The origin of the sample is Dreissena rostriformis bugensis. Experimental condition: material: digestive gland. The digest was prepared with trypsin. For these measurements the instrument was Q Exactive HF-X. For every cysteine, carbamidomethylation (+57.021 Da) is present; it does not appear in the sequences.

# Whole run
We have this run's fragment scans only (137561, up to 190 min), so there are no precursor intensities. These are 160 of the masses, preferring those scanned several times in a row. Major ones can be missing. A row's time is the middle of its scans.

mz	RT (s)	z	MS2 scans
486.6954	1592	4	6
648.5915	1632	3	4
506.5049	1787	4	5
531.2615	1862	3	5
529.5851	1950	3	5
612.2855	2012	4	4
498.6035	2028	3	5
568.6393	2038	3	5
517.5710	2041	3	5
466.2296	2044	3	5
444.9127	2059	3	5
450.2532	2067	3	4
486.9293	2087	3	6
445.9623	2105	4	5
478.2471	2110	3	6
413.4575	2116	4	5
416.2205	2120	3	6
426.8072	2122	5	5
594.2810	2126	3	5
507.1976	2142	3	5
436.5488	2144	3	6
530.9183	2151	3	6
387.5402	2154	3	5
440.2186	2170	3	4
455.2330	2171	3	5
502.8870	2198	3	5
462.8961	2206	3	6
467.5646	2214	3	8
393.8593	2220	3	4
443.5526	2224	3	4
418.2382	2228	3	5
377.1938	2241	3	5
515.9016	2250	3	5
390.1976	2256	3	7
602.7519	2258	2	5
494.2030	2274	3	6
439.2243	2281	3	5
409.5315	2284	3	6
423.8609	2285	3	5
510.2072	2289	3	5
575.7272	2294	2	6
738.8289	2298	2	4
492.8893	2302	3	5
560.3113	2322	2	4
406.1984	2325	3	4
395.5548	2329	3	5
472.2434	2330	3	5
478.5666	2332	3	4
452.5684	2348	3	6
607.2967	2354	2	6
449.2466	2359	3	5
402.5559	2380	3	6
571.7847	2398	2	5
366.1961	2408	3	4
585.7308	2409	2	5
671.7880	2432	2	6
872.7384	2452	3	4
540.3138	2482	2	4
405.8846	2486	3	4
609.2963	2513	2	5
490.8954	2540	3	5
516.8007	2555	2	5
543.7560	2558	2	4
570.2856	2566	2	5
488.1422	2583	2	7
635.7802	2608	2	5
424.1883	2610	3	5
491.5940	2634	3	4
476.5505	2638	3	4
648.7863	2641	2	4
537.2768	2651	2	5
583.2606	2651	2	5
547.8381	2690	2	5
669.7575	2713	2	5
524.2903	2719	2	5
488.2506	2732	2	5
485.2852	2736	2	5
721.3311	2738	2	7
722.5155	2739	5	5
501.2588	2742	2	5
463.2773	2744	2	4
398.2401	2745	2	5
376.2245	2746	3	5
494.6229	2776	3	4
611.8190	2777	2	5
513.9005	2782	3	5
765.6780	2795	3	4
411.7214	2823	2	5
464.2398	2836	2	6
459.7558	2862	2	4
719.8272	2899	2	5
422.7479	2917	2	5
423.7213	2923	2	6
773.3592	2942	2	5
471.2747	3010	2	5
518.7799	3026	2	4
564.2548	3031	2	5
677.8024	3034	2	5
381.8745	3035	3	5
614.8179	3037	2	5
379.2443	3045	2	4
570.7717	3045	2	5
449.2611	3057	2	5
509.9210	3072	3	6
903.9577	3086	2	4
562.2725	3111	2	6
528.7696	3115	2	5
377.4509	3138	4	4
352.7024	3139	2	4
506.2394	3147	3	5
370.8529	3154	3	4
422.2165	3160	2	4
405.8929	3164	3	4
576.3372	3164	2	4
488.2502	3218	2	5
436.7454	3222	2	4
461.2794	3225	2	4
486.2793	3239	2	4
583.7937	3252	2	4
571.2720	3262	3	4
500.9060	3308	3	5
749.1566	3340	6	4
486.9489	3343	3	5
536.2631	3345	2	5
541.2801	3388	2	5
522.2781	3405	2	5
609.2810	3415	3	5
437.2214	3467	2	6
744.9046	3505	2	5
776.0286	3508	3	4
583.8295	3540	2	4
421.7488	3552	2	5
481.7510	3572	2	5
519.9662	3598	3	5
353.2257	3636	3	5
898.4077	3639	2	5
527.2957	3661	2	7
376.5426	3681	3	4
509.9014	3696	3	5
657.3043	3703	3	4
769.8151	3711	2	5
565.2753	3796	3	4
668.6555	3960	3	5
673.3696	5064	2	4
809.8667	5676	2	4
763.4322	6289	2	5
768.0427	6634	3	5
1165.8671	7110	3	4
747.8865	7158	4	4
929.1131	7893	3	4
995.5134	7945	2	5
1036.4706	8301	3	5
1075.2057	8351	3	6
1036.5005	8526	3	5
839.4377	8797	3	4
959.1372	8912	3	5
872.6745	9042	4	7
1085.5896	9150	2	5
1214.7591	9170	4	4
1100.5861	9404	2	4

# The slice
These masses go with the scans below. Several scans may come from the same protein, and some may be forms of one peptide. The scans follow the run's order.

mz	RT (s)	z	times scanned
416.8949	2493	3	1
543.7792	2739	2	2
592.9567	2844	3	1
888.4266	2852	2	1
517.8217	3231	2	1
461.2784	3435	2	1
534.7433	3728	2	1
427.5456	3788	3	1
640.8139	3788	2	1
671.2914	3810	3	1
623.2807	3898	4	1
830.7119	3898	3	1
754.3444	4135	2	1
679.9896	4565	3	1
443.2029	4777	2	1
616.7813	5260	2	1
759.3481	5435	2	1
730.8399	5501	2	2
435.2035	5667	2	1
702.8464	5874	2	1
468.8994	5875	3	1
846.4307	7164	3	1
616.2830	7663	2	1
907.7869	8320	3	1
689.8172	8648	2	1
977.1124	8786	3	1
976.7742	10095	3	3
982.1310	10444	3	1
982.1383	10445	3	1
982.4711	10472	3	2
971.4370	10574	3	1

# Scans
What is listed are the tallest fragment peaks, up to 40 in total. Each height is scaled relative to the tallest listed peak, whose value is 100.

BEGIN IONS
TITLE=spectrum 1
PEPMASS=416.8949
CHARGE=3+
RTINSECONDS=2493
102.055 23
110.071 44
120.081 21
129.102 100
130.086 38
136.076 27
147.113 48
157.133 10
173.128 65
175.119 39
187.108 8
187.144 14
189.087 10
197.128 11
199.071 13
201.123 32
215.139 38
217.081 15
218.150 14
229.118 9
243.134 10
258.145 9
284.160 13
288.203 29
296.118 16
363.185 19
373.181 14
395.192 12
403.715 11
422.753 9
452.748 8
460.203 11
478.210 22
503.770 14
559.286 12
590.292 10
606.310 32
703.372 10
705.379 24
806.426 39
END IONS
Candidate sequences:
1. LESLTVKDSEK (very strong, 99%)
Interpreted peaks:
y1-H2O	129.102
y1	147.113
y7	806.426
a2	215.139
y1-NH3	130.086
y5	606.310
y6	705.379
immonium E	102.055
y4	478.210
y3	363.185
y9^2	503.770
y10-H2O^2	559.286
y7^2	403.715
y4-H2O	460.203
b2	243.134
y2-H2O	258.145

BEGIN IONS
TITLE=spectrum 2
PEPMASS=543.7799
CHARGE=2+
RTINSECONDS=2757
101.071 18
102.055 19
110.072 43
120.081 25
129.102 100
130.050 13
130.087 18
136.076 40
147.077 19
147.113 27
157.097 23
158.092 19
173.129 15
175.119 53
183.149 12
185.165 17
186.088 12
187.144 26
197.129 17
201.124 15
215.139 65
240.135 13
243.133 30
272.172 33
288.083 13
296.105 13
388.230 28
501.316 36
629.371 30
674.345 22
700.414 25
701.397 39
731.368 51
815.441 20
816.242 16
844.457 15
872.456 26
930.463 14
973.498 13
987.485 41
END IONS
Candidate sequences:
1. VGDDAQLAAAR (very strong, 99%)
Interpreted peaks:
a2	129.102
y1	175.119
y10	987.485
y5	501.316
y6	629.371
y4	388.230
y7	700.414
b2	157.097
y8	815.441
y1-NH3	158.092
immonium Q	101.071
y9	930.463
int. GDD	288.083

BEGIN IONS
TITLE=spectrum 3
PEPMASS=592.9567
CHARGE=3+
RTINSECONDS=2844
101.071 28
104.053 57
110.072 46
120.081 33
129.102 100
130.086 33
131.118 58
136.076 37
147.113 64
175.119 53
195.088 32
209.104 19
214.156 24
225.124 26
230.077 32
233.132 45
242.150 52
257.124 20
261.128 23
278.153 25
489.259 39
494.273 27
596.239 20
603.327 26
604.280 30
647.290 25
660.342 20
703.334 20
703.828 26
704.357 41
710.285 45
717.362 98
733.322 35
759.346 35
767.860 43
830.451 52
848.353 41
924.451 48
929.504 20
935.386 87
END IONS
Candidate sequences:
1. LQQIQDRCEVNNMK with an M+1 precursor (strong, 90%)
Interpreted peaks:
y1-H2O	129.102
y1	147.113
immonium M	104.053
b2	242.150
y12^2	767.860
y12-NH3^2	759.346
y1-NH3	130.086
immonium Q	101.071
b2-NH3	225.124
y11^2	703.828
y10^2	647.290
y2	278.153
a2	214.156
y2-NH3	261.128

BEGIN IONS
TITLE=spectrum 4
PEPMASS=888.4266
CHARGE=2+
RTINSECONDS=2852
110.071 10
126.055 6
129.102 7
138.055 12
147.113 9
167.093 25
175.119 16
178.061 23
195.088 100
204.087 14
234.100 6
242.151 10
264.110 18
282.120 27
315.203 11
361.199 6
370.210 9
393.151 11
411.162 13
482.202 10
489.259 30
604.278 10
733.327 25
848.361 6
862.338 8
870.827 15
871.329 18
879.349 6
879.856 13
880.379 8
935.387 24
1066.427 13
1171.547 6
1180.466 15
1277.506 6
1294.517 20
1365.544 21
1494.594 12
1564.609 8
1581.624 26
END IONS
Candidate sequences:
1. LQQIQDRCEVNNMK (strong, 90%)
Interpreted peaks:
b2	242.151
y1	147.113
b3	370.210
y1-H2O	129.102
b9	1171.547

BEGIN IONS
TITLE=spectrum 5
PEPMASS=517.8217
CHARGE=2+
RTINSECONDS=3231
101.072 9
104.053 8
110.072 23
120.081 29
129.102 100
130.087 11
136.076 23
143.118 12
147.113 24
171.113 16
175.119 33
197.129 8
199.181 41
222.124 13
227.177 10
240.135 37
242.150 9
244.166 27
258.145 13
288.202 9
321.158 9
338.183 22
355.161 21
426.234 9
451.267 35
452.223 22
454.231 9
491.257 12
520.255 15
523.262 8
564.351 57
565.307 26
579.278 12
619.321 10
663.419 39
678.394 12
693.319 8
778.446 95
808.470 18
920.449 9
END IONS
Candidate sequences:
1. ILNSHLLPK (moderate, 65%)
2. IINSHLLPK (very weak, 30%)
Mass alone cannot separate the I and L versions.
Interpreted peaks (top candidate):
y1-H2O	129.102
a2	199.181
int. SHLL	451.267
y2	244.166
b5	565.307
y1	147.113
immonium H	110.072
int. SHL	338.183
int. LNSH	452.223
y7	808.470
b6	678.394
y1-NH3	130.087
b2	227.177

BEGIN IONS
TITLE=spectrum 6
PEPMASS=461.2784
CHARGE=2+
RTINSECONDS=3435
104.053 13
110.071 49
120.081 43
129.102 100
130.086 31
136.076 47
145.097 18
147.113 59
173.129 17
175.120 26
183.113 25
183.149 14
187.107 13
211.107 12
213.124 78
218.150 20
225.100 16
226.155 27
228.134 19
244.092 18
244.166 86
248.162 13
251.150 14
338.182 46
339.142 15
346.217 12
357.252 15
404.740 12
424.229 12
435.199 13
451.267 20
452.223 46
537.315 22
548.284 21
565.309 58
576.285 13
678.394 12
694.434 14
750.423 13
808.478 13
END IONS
Candidate sequences:
1. INSHLLPK (moderate, 65%)
2. LNSHLLPK (very weak, 30%)
Mass alone cannot separate the I and L versions.
Interpreted peaks (top candidate):
y1-H2O	129.102
y2	244.166
y1	147.113
b5	565.309
immonium H	110.071
int. SHL	338.182
b4	452.223
y1-NH3	130.086
y2-H2O	226.155
a5	537.315
b5-NH3	548.284
int. SHLL	451.267
b2	228.134
int. SH	225.100
y3	357.252
int. NSH	339.142
y6	694.434
int. HL	251.150
y7	808.478
b4-NH3	435.199
y7^2	404.740
a4	424.229
b6	678.394
b2-NH3	211.107

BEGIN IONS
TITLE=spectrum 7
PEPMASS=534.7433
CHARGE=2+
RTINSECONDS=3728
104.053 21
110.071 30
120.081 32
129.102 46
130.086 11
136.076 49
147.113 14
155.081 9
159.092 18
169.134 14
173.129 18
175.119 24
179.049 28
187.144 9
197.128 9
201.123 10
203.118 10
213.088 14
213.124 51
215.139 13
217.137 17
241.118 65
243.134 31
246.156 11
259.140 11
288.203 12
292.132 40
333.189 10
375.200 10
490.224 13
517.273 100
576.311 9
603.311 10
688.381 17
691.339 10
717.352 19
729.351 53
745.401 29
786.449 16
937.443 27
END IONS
Candidate sequences:
1. MGYNLDEAR (very strong, 99%)
Interpreted peaks:
immonium Y	136.076
y8	937.443
y1	175.119
immonium M	104.053
y6	717.352
y4	490.224
y2	246.156
y3	375.200
y5	603.311

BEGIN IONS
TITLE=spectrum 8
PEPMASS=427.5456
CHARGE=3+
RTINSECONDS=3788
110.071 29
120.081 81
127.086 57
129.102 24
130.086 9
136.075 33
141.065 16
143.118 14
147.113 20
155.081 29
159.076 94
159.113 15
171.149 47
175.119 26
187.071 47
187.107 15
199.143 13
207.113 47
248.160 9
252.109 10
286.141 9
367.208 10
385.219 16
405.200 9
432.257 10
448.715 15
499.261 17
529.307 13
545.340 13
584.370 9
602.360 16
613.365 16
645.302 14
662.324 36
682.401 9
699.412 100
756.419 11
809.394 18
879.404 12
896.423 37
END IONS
Candidate sequences:
1. DAVVSFYNHTK (very strong, 99%)
Interpreted peaks:
a2	159.076
immonium F	120.081
b2	187.071
int. VV-CO	171.149
y5	662.324
immonium Y	136.075
immonium H	110.071
y1-H2O	129.102
y1	147.113
y6	809.394
y4	499.261
y3	385.219
int. VS	187.107
y7^2	448.715
int. VS-CO	159.113
y5-NH3	645.302
int. VV	199.143
int. NH	252.109
y3-H2O	367.208
y1-NH3	130.086
y6^2	405.200
b3	286.141
y2	248.160

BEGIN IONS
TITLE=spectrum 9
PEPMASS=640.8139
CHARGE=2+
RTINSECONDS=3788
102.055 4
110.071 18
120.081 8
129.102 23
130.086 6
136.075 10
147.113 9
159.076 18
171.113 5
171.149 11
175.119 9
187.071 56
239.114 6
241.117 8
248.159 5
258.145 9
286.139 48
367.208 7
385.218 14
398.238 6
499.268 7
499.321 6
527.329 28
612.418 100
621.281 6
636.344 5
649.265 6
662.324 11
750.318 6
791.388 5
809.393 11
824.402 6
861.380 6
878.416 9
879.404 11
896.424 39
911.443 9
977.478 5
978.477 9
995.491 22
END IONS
The same neutral mass as scan 8, in a different charge state and at about the same time. Shared peaks include scan 8's b2, b3, y1, y2, y3, y5 and y6.
Candidate sequences:
1. DAVVSFYNHTK (very strong, 99%)
Interpreted peaks:
b2	187.071
b3	286.139
y1-H2O	129.102
y8	995.491
immonium H	110.071
a2	159.076
y3	385.218
y5	662.324
y6	809.393
immonium Y	136.075
y1	147.113
y8-NH3	978.477
a3	258.145
immonium F	120.081
y3-H2O	367.208
y1-NH3	130.086
int. HT	239.114
y8-H2O	977.478
y2	248.159
int. AV	171.113
y6-H2O	791.388

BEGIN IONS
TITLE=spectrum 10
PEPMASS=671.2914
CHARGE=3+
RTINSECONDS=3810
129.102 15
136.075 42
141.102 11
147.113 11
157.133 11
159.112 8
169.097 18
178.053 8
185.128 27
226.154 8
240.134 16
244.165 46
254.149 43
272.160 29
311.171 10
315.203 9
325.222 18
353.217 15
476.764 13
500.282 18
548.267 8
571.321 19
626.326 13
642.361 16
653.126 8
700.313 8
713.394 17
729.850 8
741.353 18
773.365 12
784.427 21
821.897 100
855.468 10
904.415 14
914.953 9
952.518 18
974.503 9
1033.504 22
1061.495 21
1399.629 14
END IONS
Candidate sequences:
1. GSNNEDLTGGYYDAGDHVK (weak, 60%)
Interpreted peaks:
immonium Y	136.075
y7	741.353
y1-H2O	129.102
y8	904.415
y6	626.326
y1	147.113

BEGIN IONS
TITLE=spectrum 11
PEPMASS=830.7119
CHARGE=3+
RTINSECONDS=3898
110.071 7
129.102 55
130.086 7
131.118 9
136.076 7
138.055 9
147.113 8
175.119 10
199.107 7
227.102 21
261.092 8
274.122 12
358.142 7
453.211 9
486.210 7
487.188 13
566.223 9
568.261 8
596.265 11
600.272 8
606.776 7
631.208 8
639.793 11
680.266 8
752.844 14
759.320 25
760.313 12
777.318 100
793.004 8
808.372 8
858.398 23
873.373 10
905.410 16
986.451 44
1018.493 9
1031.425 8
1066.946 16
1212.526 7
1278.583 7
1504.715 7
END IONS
Candidate sequences:
1. LCANHYVQPEMELKPNCGSDK (very strong, 99%)
Interpreted peaks:
y7	777.318
y1-H2O	129.102
b8	986.451
b6	759.320
b7	858.398
int. PE	227.102
y8	905.410
y13^2	752.844
int. PEME	487.188
b2	274.122
b5	596.265
y11^2	639.793
y9	1018.493
y5	566.223
y8^2	453.211
y1	147.113
int. PEMEL	600.272
a5	568.261
int. EM	261.092
y6	680.266
immonium Y	136.076
y11	1278.583
immonium H	110.071
int. PE-CO	199.107
int. PEM	358.142
y1-NH3	130.086
b10^2	606.776
int. ANHY	486.210

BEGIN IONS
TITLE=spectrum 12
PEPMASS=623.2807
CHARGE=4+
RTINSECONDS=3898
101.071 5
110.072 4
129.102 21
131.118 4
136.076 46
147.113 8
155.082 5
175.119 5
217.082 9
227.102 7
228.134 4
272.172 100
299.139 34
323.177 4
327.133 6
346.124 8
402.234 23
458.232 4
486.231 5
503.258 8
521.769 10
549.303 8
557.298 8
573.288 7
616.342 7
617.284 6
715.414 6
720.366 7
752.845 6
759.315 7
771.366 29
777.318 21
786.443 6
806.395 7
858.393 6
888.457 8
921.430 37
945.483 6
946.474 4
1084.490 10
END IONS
Same neutral mass as scan 11, in a different charge state and at about the same time. The peaks in common include scan 11's b7, y1, y7 and y13^2.
Candidate sequences:
1. LCANHYVQPEMELKPNCGSDK (strong, 90%)
Interpreted peaks:
immonium Y	136.076
y7	777.318
y1-H2O	129.102
y1	147.113
b7	858.393
y13^2	752.845
immonium Q	101.071
immonium H	110.072

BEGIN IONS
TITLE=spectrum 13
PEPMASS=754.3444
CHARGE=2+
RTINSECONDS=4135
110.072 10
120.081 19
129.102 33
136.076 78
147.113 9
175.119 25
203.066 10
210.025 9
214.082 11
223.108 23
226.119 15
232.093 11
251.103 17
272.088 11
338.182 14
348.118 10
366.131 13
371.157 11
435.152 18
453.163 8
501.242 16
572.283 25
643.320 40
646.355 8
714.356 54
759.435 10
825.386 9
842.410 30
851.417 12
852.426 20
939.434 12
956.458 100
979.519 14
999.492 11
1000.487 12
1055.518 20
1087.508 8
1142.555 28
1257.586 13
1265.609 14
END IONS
Candidate sequences:
1. YSDSVNQAAAYYR (very strong, 99%)
Interpreted peaks:
y8	956.458
immonium Y	136.076
y6	714.356
y5	643.320
y7	842.410
y10	1142.555
y1	175.119
y4	572.283
a2	223.108
y9	1055.518
b4-H2O	435.152
b2	251.103
y3	501.242
y2	338.182
b3	366.131
y11	1257.586
y8-NH3	939.434
b3-H2O	348.118
int. SD	203.066
y7-NH3	825.386
b4	453.163

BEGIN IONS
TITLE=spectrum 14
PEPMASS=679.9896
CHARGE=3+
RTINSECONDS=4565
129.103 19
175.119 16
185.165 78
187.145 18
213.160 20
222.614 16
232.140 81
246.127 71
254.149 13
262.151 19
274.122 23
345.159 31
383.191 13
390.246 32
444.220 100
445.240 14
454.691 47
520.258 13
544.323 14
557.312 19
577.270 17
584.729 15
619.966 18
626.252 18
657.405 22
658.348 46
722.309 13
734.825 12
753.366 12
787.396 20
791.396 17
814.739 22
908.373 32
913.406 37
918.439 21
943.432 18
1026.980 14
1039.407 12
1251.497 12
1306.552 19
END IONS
Candidate sequences:
1. LVPGVEHGSEDMETLPDGR (very strong, 99%)
Interpreted peaks:
y4	444.220
y2	232.140
a2	185.165
y6	658.348
y17^2	913.406
y8	918.439
b2	213.160
y7	787.396
y12	1306.552
int. PGVEHG	577.270
y4^2	222.614
y1	175.119
int. PGVE	383.191
int. VPG	254.149
y13^2	722.309

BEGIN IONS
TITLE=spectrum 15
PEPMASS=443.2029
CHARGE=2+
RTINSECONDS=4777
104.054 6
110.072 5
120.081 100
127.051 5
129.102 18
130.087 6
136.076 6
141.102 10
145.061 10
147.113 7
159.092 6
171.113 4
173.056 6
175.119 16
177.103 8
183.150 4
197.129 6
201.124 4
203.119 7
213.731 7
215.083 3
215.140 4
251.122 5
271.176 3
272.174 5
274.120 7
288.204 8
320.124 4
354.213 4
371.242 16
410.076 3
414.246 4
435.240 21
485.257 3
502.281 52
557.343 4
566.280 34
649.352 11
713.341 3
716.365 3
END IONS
Candidate sequences:
1. DGFMM[Oxidation]LR (very strong, 98%)
Interpreted peaks:
immonium F	120.081
y4-CH4SO	502.281
y4	566.280
y3	435.240
y1	175.119
y3-CH4SO	371.242
y5-CH4SO	649.352
a2	145.061
y2	288.204
immonium M	104.054
b2	173.056
b3	320.124
y2-NH3	271.176

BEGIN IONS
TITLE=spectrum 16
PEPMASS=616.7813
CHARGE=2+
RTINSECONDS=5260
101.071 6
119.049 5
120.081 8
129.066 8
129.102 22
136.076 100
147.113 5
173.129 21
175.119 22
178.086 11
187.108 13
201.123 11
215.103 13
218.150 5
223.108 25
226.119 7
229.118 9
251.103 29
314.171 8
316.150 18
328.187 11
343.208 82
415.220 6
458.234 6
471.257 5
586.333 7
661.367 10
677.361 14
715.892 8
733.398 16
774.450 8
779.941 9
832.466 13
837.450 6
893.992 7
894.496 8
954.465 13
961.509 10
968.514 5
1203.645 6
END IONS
Candidate sequences:
1. DYGGYPEYLR (moderate, 70%)
Interpreted peaks:
immonium Y	136.076
a2	251.103
y1	175.119
y5	677.361
y8	954.465

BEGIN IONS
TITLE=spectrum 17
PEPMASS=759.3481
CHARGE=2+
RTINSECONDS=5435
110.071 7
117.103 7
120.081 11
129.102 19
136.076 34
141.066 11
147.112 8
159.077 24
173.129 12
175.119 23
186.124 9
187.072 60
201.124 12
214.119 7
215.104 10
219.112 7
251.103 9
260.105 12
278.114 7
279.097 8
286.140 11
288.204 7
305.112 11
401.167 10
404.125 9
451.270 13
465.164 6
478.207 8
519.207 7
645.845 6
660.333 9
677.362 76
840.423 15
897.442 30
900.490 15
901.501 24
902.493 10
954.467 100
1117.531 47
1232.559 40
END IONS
Candidate sequences:
1. GEVDYGGYPEYLR (very strong, 99%)
Interpreted peaks:
y8	954.467
y5	677.362
b2	187.072
y9	1117.531
y10	1232.559
immonium Y	136.076
y7	897.442
a2	159.077
y1	175.119
y6	840.423
y3	451.270
b3	286.140
int. VD	215.104
b4	401.167
int. DY-CO	251.103
y5-NH3	660.333
int. DY	279.097
y2	288.204
int. YGG	278.114

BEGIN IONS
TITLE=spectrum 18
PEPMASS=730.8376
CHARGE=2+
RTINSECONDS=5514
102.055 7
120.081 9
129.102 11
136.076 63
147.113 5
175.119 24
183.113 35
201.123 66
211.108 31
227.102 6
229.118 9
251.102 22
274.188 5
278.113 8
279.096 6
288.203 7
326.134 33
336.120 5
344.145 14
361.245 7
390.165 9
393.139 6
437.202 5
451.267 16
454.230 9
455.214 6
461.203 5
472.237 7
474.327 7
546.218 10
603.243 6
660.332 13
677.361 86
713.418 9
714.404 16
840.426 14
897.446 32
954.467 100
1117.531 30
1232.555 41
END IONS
Relative to scan 17, the neutral mass is about 57.02 Da lighter. The peaks in common include scan 17's y2, y3, y5, y6, y7, y8, y9 and y10. Moved by the same mass: that scan's b3 to 229.118 (b2 here), b4 to 344.145 (b3 here).
Candidate sequences:
1. EVDYGGYPEYLR (very strong, 99%)
Interpreted peaks:
y8	954.467
y5	677.361
a2	201.123
immonium Y	136.076
y10	1232.555
b3-H2O	326.134
y7	897.446
b2-H2O	211.108
y9	1117.531
y1	175.119
int. DY-CO	251.102
y3	451.267
y6	840.426
b3	344.145
y5-NH3	660.332
b5-H2O	546.218
b2	229.118
int. YPE	390.165
int. YGG	278.113
y2	288.203
a1	102.055
b6-H2O	603.243
int. DY	279.096
int. DYGG	393.139
int. PE	227.102
int. DYG	336.120

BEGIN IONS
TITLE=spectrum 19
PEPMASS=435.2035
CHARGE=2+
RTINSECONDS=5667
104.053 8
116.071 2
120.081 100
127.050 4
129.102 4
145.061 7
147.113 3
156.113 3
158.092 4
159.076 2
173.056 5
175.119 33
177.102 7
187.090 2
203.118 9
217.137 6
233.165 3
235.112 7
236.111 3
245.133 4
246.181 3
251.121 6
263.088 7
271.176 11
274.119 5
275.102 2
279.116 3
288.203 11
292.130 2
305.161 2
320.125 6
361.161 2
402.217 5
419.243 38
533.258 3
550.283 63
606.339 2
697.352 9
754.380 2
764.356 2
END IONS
Compared with scan 15, this peptide measures about 16.00 Da lighter. Recurring here: that scan's b2, b3, y1 and y2. Moved by the same mass: scan 15's y3 to 419.243, y4 to 550.283.
Candidate sequences:
1. DGFMMLR (very strong, 99%)
Interpreted peaks:
immonium F	120.081
y4	550.283
y3	419.243
y1	175.119
y2	288.203
y2-NH3	271.176
y5	697.352
immonium M	104.053
a2	145.061
int. MM	263.088
int. FM-CO	251.121
b3	320.125
int. ML-CO	217.137
b2	173.056
y3-NH3	402.217
y1-NH3	158.092
int. ML	245.133
int. FM	279.116
y4-NH3	533.258
a3	292.130
y6	754.380

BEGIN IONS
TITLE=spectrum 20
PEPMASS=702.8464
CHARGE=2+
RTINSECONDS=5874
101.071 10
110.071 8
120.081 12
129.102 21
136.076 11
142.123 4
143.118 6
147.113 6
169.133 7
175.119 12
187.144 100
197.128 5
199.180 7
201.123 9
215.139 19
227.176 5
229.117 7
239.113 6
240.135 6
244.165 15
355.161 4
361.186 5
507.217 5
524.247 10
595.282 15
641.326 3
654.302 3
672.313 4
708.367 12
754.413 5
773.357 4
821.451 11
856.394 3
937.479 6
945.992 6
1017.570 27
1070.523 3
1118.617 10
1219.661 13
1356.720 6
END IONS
Candidate sequences:
1. EKDMFLFSYPK (strong, 90%)
Interpreted peaks:
y1-H2O	129.102
y2	244.165
immonium F	120.081
immonium Y	136.076
y1	147.113
b2-H2O	240.135
y6	754.413
b3-H2O	355.161
y5	641.326

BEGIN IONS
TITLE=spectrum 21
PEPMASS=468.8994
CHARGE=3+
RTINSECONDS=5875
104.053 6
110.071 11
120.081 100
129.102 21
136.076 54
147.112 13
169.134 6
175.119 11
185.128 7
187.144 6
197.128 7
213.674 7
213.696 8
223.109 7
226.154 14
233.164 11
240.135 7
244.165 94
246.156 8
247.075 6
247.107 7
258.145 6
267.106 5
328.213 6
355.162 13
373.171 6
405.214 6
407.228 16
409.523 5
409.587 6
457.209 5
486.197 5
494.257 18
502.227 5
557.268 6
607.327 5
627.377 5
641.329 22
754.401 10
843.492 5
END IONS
Same neutral mass as scan 20, at another charge and at about the same time. Shared peaks include that scan's y1, y2 and y5.
Candidate sequences:
1. EKDMFLFSYPK (very strong, 99%)
Interpreted peaks:
immonium F	120.081
y2	244.165
immonium Y	136.076
y5	641.329
y1-H2O	129.102
y4	494.257
y3	407.228
y2-H2O	226.154
b3-H2O	355.162
y1	147.112
b2-H2O	240.135
immonium M	104.053
b3	373.171
b2	258.145
int. DM	247.075
b4-H2O	486.197

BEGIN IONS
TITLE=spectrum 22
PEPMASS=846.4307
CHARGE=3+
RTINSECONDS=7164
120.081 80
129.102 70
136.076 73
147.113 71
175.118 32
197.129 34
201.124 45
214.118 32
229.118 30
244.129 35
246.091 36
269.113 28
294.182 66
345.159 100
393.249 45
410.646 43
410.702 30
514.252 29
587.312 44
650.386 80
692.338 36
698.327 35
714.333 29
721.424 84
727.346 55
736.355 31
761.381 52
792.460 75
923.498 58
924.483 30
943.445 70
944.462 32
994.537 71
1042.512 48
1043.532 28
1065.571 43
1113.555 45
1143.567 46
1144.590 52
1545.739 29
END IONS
Candidate sequences:
1. ITESRPGSDVAGETAAAMAAGSLVFK with an M+1 precursor (very strong, 99%)
Interpreted peaks:
int. AAAM	345.159
y7	721.424
immonium F	120.081
y6	650.386
y8	792.460
y10	994.537
y1	147.113
y1-H2O	129.102
b9	943.445
y2	294.182
y9	923.498
b15-H2O^2	727.346
b10	1042.512
int. SL	201.124
b11	1113.555
y3	393.249
b5	587.312
y11	1065.571
int. TAA	244.129
y3^2	197.129
int. AAA	214.118
b15^2	736.355

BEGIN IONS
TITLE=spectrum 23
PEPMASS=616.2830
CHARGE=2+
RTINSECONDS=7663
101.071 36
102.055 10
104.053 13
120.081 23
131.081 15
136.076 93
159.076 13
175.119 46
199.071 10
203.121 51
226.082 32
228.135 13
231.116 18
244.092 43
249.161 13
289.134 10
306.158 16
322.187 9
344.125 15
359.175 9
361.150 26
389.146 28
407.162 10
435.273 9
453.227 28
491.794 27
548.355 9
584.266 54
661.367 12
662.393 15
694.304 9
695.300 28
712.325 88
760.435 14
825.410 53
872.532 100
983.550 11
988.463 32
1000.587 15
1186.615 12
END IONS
Candidate sequences:
1. ENYLQMFMR (very strong, 99%)
Interpreted peaks:
immonium Y	136.076
y5	712.325
y4	584.266
y6	825.410
y1	175.119
b2	244.092
immonium Q	101.071
b2-H2O	226.082
y7	988.463
y5-NH3	695.300
b3-H2O	389.146
y3	453.227
immonium F	120.081
y2	306.158
immonium M	104.053
a1	102.055
y2-NH3	289.134

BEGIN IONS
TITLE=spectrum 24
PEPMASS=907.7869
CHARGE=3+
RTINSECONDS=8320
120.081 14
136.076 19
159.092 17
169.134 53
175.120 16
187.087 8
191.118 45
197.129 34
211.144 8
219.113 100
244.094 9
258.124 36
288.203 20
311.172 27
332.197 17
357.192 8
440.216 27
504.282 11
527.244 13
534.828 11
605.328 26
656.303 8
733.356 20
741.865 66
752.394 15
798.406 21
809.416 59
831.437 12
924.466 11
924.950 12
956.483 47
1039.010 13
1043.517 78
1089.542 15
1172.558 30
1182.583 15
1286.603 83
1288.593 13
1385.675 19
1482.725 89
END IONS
Candidate sequences:
1. AWVWTTQADFSEDESRPELLAIR with an M+1 precursor (strong, 90%)
Interpreted peaks:
b2	258.124
b20-H2O^2	1172.558
y2	288.203
immonium W	159.092
y1	175.120
y20^2	1182.583
y19^2	1089.542
immonium F	120.081
y18^2	1039.010
y14^2	831.437
y16^2	924.466
b3	357.192

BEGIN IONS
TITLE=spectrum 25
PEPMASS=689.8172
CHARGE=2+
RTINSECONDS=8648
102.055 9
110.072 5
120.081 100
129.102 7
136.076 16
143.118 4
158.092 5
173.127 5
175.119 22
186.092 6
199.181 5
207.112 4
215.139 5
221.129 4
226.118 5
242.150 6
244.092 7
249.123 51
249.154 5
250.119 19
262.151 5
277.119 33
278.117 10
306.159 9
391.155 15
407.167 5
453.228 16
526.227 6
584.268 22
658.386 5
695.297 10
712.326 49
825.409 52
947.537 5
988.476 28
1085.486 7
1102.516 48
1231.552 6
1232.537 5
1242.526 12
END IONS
Compared with scan 23, the neutral mass is about 147.07 Da heavier. Recurring here: that scan's y1, y2, y3, y4, y5, y6 and y7. Moved by the same mass: that scan's b2 to 391.155 (b3 here).
Candidate sequences:
1. FENYLQMFMR (very strong, 99%)
Interpreted peaks:
immonium F	120.081
y6	825.409
a2	249.123
y5	712.326
y8	1102.516
b2	277.119
y7	988.476
y1	175.119
y4	584.268
immonium Y	136.076
y3	453.228
b3	391.155
y5-NH3	695.297
y2	306.159
immonium E	102.055
int. EN	244.092
y8-NH3	1085.486
y9	1231.552
int. LQ	242.150
y1-NH3	158.092

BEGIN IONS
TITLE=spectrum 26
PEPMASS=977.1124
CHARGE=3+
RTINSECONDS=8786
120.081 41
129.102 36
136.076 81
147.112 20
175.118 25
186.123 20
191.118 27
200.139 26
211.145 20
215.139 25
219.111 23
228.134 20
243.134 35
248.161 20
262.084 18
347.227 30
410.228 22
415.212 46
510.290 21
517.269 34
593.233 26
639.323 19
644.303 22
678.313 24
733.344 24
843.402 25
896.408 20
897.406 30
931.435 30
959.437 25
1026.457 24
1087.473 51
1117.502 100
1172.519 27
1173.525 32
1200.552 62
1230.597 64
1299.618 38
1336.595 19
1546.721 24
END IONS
Candidate sequences:
1. IEGCIAGFDEYM[Oxidation]NLVLDEAEEVHMK with an M+1 precursor (strong, 90%)
Interpreted peaks:
immonium Y	136.076
y10	1200.552
y9	1087.473
y3	415.212
immonium F	120.081
y11	1299.618
y1-H2O	129.102
b2	243.134
y7	843.402
a2	215.139
b6	644.303
y1	147.112

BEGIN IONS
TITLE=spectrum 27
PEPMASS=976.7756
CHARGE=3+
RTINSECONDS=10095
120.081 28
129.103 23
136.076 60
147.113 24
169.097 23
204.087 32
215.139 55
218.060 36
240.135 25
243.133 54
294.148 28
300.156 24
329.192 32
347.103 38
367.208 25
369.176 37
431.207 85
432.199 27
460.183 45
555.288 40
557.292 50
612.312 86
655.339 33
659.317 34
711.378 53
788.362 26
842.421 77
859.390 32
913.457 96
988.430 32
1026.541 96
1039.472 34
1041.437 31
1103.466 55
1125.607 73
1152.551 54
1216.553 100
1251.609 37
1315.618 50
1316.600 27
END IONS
Candidate sequences:
1. IEGCIAGFDEYMNLVLDEAEEVHM[Oxidation]K (very strong, 99%)
Interpreted peaks:
y10	1216.553
y3	431.207
immonium Y	136.076
y9	1103.466
a2	215.139
b2	243.133
y10-CH4SO	1152.551
y11	1315.618
b4	460.183
int. EGC	347.103
int. GC	218.060
y9-CH4SO	1039.472
y5	659.317
y7	859.390
y8	988.430
immonium F	120.081
y2	294.148
y6	788.362
y3-CH4SO	367.208
y1	147.113
b3	300.156
y1-H2O	129.103

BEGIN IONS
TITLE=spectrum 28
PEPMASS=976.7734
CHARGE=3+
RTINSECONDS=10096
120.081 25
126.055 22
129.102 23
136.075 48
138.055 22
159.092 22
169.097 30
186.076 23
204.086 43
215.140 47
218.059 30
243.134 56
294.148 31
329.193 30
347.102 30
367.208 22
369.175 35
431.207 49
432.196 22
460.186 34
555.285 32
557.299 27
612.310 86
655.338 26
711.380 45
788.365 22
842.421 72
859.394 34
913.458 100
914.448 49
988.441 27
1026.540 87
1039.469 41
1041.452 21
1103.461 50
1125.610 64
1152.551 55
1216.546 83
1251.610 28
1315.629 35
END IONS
Same precursor as scan 27 and at about the same time. Shared peaks include scan 27's y2, y3, y6, y7, y8, y9, y10 and y11.
Candidate sequences:
1. IEGCIAGFDEYMNLVLDEAEEVHM[Oxidation]K (strong, 90%)
Interpreted peaks:
y10	1216.546
b2	243.134
y10-CH4SO	1152.551
y9	1103.461
y3	431.207
immonium Y	136.075
a2	215.140
y9-CH4SO	1039.469
y11	1315.629
y7	859.394
b4	460.186
y2	294.148
int. EGC	347.102
y8	988.441
immonium F	120.081
y1-H2O	129.102
y3-CH4SO	367.208
y6	788.365

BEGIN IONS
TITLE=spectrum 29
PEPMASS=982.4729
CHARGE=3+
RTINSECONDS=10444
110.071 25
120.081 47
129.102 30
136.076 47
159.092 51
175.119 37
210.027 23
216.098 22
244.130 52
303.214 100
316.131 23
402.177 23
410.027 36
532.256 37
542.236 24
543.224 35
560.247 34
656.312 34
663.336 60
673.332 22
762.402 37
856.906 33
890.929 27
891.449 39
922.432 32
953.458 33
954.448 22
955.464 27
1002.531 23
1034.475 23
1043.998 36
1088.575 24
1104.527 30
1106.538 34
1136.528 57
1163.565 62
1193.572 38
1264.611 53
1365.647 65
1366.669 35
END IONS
Candidate sequences:
1. TGTNWLWEIMTM[Oxidation]ITSGSQEVSASDKR with an M+1 precursor (strong, 85%)
Interpreted peaks:
y2	303.214
y11	1163.565
y6	663.336
y20^2	1136.528
int. DK	244.130
immonium W	159.092
y8	891.449
y1	175.119
y7	762.402
b5-NH3	543.224
b6-NH3	656.312
y10	1106.538
b5	560.247
y16^2	856.906
y17^2	922.432
y20-CH4SO^2	1104.527
b5-H2O	542.236
int. TNW	402.177
int. WE	316.131
y19-H2O^2	1034.475
b6	673.332
int. TN	216.098

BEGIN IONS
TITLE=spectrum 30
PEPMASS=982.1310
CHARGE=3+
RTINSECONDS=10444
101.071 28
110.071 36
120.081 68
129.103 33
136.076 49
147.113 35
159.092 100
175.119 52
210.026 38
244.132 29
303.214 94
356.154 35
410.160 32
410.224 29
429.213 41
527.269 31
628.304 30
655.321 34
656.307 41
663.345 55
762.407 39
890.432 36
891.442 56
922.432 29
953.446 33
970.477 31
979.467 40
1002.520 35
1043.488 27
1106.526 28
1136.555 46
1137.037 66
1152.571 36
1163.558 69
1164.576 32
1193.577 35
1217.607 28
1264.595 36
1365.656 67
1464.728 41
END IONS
Candidate sequences:
1. TGTNWLWEIM[Oxidation]TMITSGSQEVSASDKR (weak, 45%)
2. TGTNWLWEIMTM[Oxidation]ITSGSQEVSASDKR (weak, 40%)
The site of the modification is ambiguous.
Interpreted peaks (top candidate):
immonium W	159.092
y2	303.214
y11	1163.558
y8	891.442
y6	663.345
y1	175.119
y20^2	1136.555
int. LWE	429.213
y14	1464.728
b6-NH3	656.307
y7	762.407
y17-CH4SO^2	890.432
b4-H2O	356.154
b6-H2O	655.321
y18-NH3^2	970.477
y17^2	922.432
y4-H2O^2	244.132
y10	1106.526
immonium Q	101.071
y19^2	1043.488

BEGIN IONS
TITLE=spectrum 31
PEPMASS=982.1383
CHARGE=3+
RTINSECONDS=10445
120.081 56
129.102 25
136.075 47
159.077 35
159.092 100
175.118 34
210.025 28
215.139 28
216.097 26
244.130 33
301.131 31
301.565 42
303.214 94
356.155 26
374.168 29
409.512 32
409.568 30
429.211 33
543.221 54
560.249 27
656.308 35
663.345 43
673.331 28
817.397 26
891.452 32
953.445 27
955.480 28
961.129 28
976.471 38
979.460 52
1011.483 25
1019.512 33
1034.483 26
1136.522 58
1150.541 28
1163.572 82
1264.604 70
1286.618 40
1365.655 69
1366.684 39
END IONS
Candidate sequences:
1. TGTNWLWEIMTM[Oxidation]ITSGSQEVSASDKR (weak, 55%)
2. TGTNWLWEIM[Oxidation]TMITSGSQEVSASDKR (very weak, 35%)
The site of the modification is ambiguous.
Interpreted peaks (top candidate):
immonium W	159.092
y2	303.214
y11	1163.572
y20^2	1136.522
b5-NH3	543.221
y6	663.345
p-NH3^3	976.471
b6-NH3	656.308
b2	159.077
y1	175.118
y9	1019.512
int. LWE	429.211
int. DK	244.130
y8	891.452
int. NW	301.131
b4	374.168
b6	673.331
int. IT	215.139
b5	560.249
b4-H2O	356.155
y19-H2O^2	1034.483
int. TN	216.097

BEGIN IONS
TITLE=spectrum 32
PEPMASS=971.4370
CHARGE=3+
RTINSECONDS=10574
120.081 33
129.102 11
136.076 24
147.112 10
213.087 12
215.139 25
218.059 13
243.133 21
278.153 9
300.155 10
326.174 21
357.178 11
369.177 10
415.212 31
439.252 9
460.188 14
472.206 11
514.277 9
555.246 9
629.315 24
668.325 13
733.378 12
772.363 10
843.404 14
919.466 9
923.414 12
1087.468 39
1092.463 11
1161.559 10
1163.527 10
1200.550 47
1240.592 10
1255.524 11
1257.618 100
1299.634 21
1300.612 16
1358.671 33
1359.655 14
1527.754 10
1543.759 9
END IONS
Relative to scan 28, the neutral mass is about 16.01 Da lighter. Recurring here: that scan's b2 and b4. Moved by the same mass: scan 28's y6 to 772.363, y7 to 843.404, y9 to 1087.468, y10 to 1200.550, y11 to 1299.634.
Candidate sequences:
1. IEGCIAGFDEYMNLVLDEAEEVHMK (strong, 90%)
Interpreted peaks:
y10	1200.550
y9	1087.468
immonium F	120.081
y3	415.212
a2	215.139
immonium Y	136.076
y11	1299.634
b2	243.133
y7	843.404
b4	460.188
int. GC	218.059
b11	1255.524
b10	1092.463
y1-H2O	129.102
y6	772.363
y1	147.112
b3	300.155
y4	514.277
y2	278.153

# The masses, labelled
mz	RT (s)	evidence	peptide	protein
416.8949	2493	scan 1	LESLTVKDSEK	Ran-specific GTPase-activating protein (A0A9D4NID5)
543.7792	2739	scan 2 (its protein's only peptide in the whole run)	VGDDAQLAAAR	TRUD domain-containing protein (A0A9D4GLH7) (rests on one peptide)
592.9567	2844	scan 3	LQQIQDRCEVNNMK with an M+1 precursor	a variant or close relative of Sulfotransferase domain-containing protein (A0A9D4M3L8)
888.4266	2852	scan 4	LQQIQDRCEVNNMK	a variant or close relative of Sulfotransferase domain-containing protein (A0A9D4M3L8)
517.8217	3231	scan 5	ILNSHLLPK (I or L uncertain)	Sulfotransferase domain-containing protein (A0A9D4M3L8)
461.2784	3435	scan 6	INSHLLPK (I or L uncertain)	Sulfotransferase domain-containing protein (A0A9D4M3L8)
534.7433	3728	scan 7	MGYNLDEAR	a variant or close relative of Sulfotransferase domain-containing protein (A0A9D4M3L8)
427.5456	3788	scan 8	DAVVSFYNHTK	Sulfotransferase domain-containing protein (A0A9D4M3L8)
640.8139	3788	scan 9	DAVVSFYNHTK	Sulfotransferase domain-containing protein (A0A9D4M3L8)
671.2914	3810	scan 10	GSNNEDLTGGYYDAGDHVK (uncertain)	Endoglucanase (A0A9D4H6C1), if the peptide is right
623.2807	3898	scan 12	LCANHYVQPEMELKPNCGSDK	Ran-specific GTPase-activating protein (A0A9D4NID5)
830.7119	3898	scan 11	LCANHYVQPEMELKPNCGSDK	Ran-specific GTPase-activating protein (A0A9D4NID5)
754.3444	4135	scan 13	YSDSVNQAAAYYR	Endoglucanase (A0A9D4H6C1)
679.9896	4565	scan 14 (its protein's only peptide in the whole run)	LVPGVEHGSEDMETLPDGR	Paraoxonase (A0A9D4IZW6) (rests on one peptide)
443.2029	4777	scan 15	DGFMM[Oxidation]LR	Sulfotransferase domain-containing protein (A0A9D4M3L8)
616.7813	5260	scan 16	DYGGYPEYLR (uncertain)	Sulfotransferase domain-containing protein (A0A9D4M3L8), if the peptide is right
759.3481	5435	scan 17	GEVDYGGYPEYLR	Sulfotransferase domain-containing protein (A0A9D4M3L8)
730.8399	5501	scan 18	EVDYGGYPEYLR	Sulfotransferase domain-containing protein (A0A9D4M3L8)
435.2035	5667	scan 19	DGFMMLR	Sulfotransferase domain-containing protein (A0A9D4M3L8)
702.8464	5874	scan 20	EKDMFLFSYPK	Sulfotransferase domain-containing protein (A0A9D4M3L8)
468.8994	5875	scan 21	EKDMFLFSYPK	Sulfotransferase domain-containing protein (A0A9D4M3L8)
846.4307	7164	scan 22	ITESRPGSDVAGETAAAMAAGSLVFK with an M+1 precursor	Endoglucanase (A0A9D4H6C1)
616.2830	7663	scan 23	ENYLQMFMR	Sulfotransferase domain-containing protein (A0A9D4M3L8)
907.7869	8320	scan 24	AWVWTTQADFSEDESRPELLAIR with an M+1 precursor	Ran-specific GTPase-activating protein (A0A9D4NID5)
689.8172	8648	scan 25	FENYLQMFMR	Sulfotransferase domain-containing protein (A0A9D4M3L8)
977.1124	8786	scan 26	IEGCIAGFDEYM[Oxidation]NLVLDEAEEVHMK with an M+1 precursor	Small nuclear ribonucleoprotein E (A0A9D4D7P3)
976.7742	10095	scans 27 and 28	IEGCIAGFDEYMNLVLDEAEEVHM[Oxidation]K	Small nuclear ribonucleoprotein E (A0A9D4D7P3)
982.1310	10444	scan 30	TGTNWLWEIM[Oxidation]TMITSGSQEVSASDKR (site uncertain)	a variant or close relative of Sulfotransferase domain-containing protein (A0A9D4M3L8)
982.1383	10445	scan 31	TGTNWLWEIMTM[Oxidation]ITSGSQEVSASDKR (site uncertain)	a variant or close relative of Sulfotransferase domain-containing protein (A0A9D4M3L8)
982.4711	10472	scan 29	TGTNWLWEIMTM[Oxidation]ITSGSQEVSASDKR with an M+1 precursor	a variant or close relative of Sulfotransferase domain-containing protein (A0A9D4M3L8)
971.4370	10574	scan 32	IEGCIAGFDEYMNLVLDEAEEVHMK	Small nuclear ribonucleoprotein E (A0A9D4D7P3)

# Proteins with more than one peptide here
- Scans 1, 11, 12 and 24: 3 peptides of Ran-specific GTPase-activating protein (DPMN_018252, A0A9D4NID5, Dreissena polymorpha). These scans cover residues 81-124 and 205-215 of its 240 residues.
- Scans 3, 4, 5, 6, 7, 8, 9, 15, 17, 18, 19, 20, 21, 23, 25, 29, 30 and 31: 12 peptides of Sulfotransferase domain-containing protein (DPMN_031706, A0A9D4M3L8, Dreissena polymorpha) or of its close relatives. Scan 16 may belong here too.
- Scans 13 and 22: 2 peptides of Endoglucanase (DPMN_130285, A0A9D4H6C1, Dreissena polymorpha). These scans cover residues 281-306 and 334-346 of its 560 residues. Scan 10 may belong here too.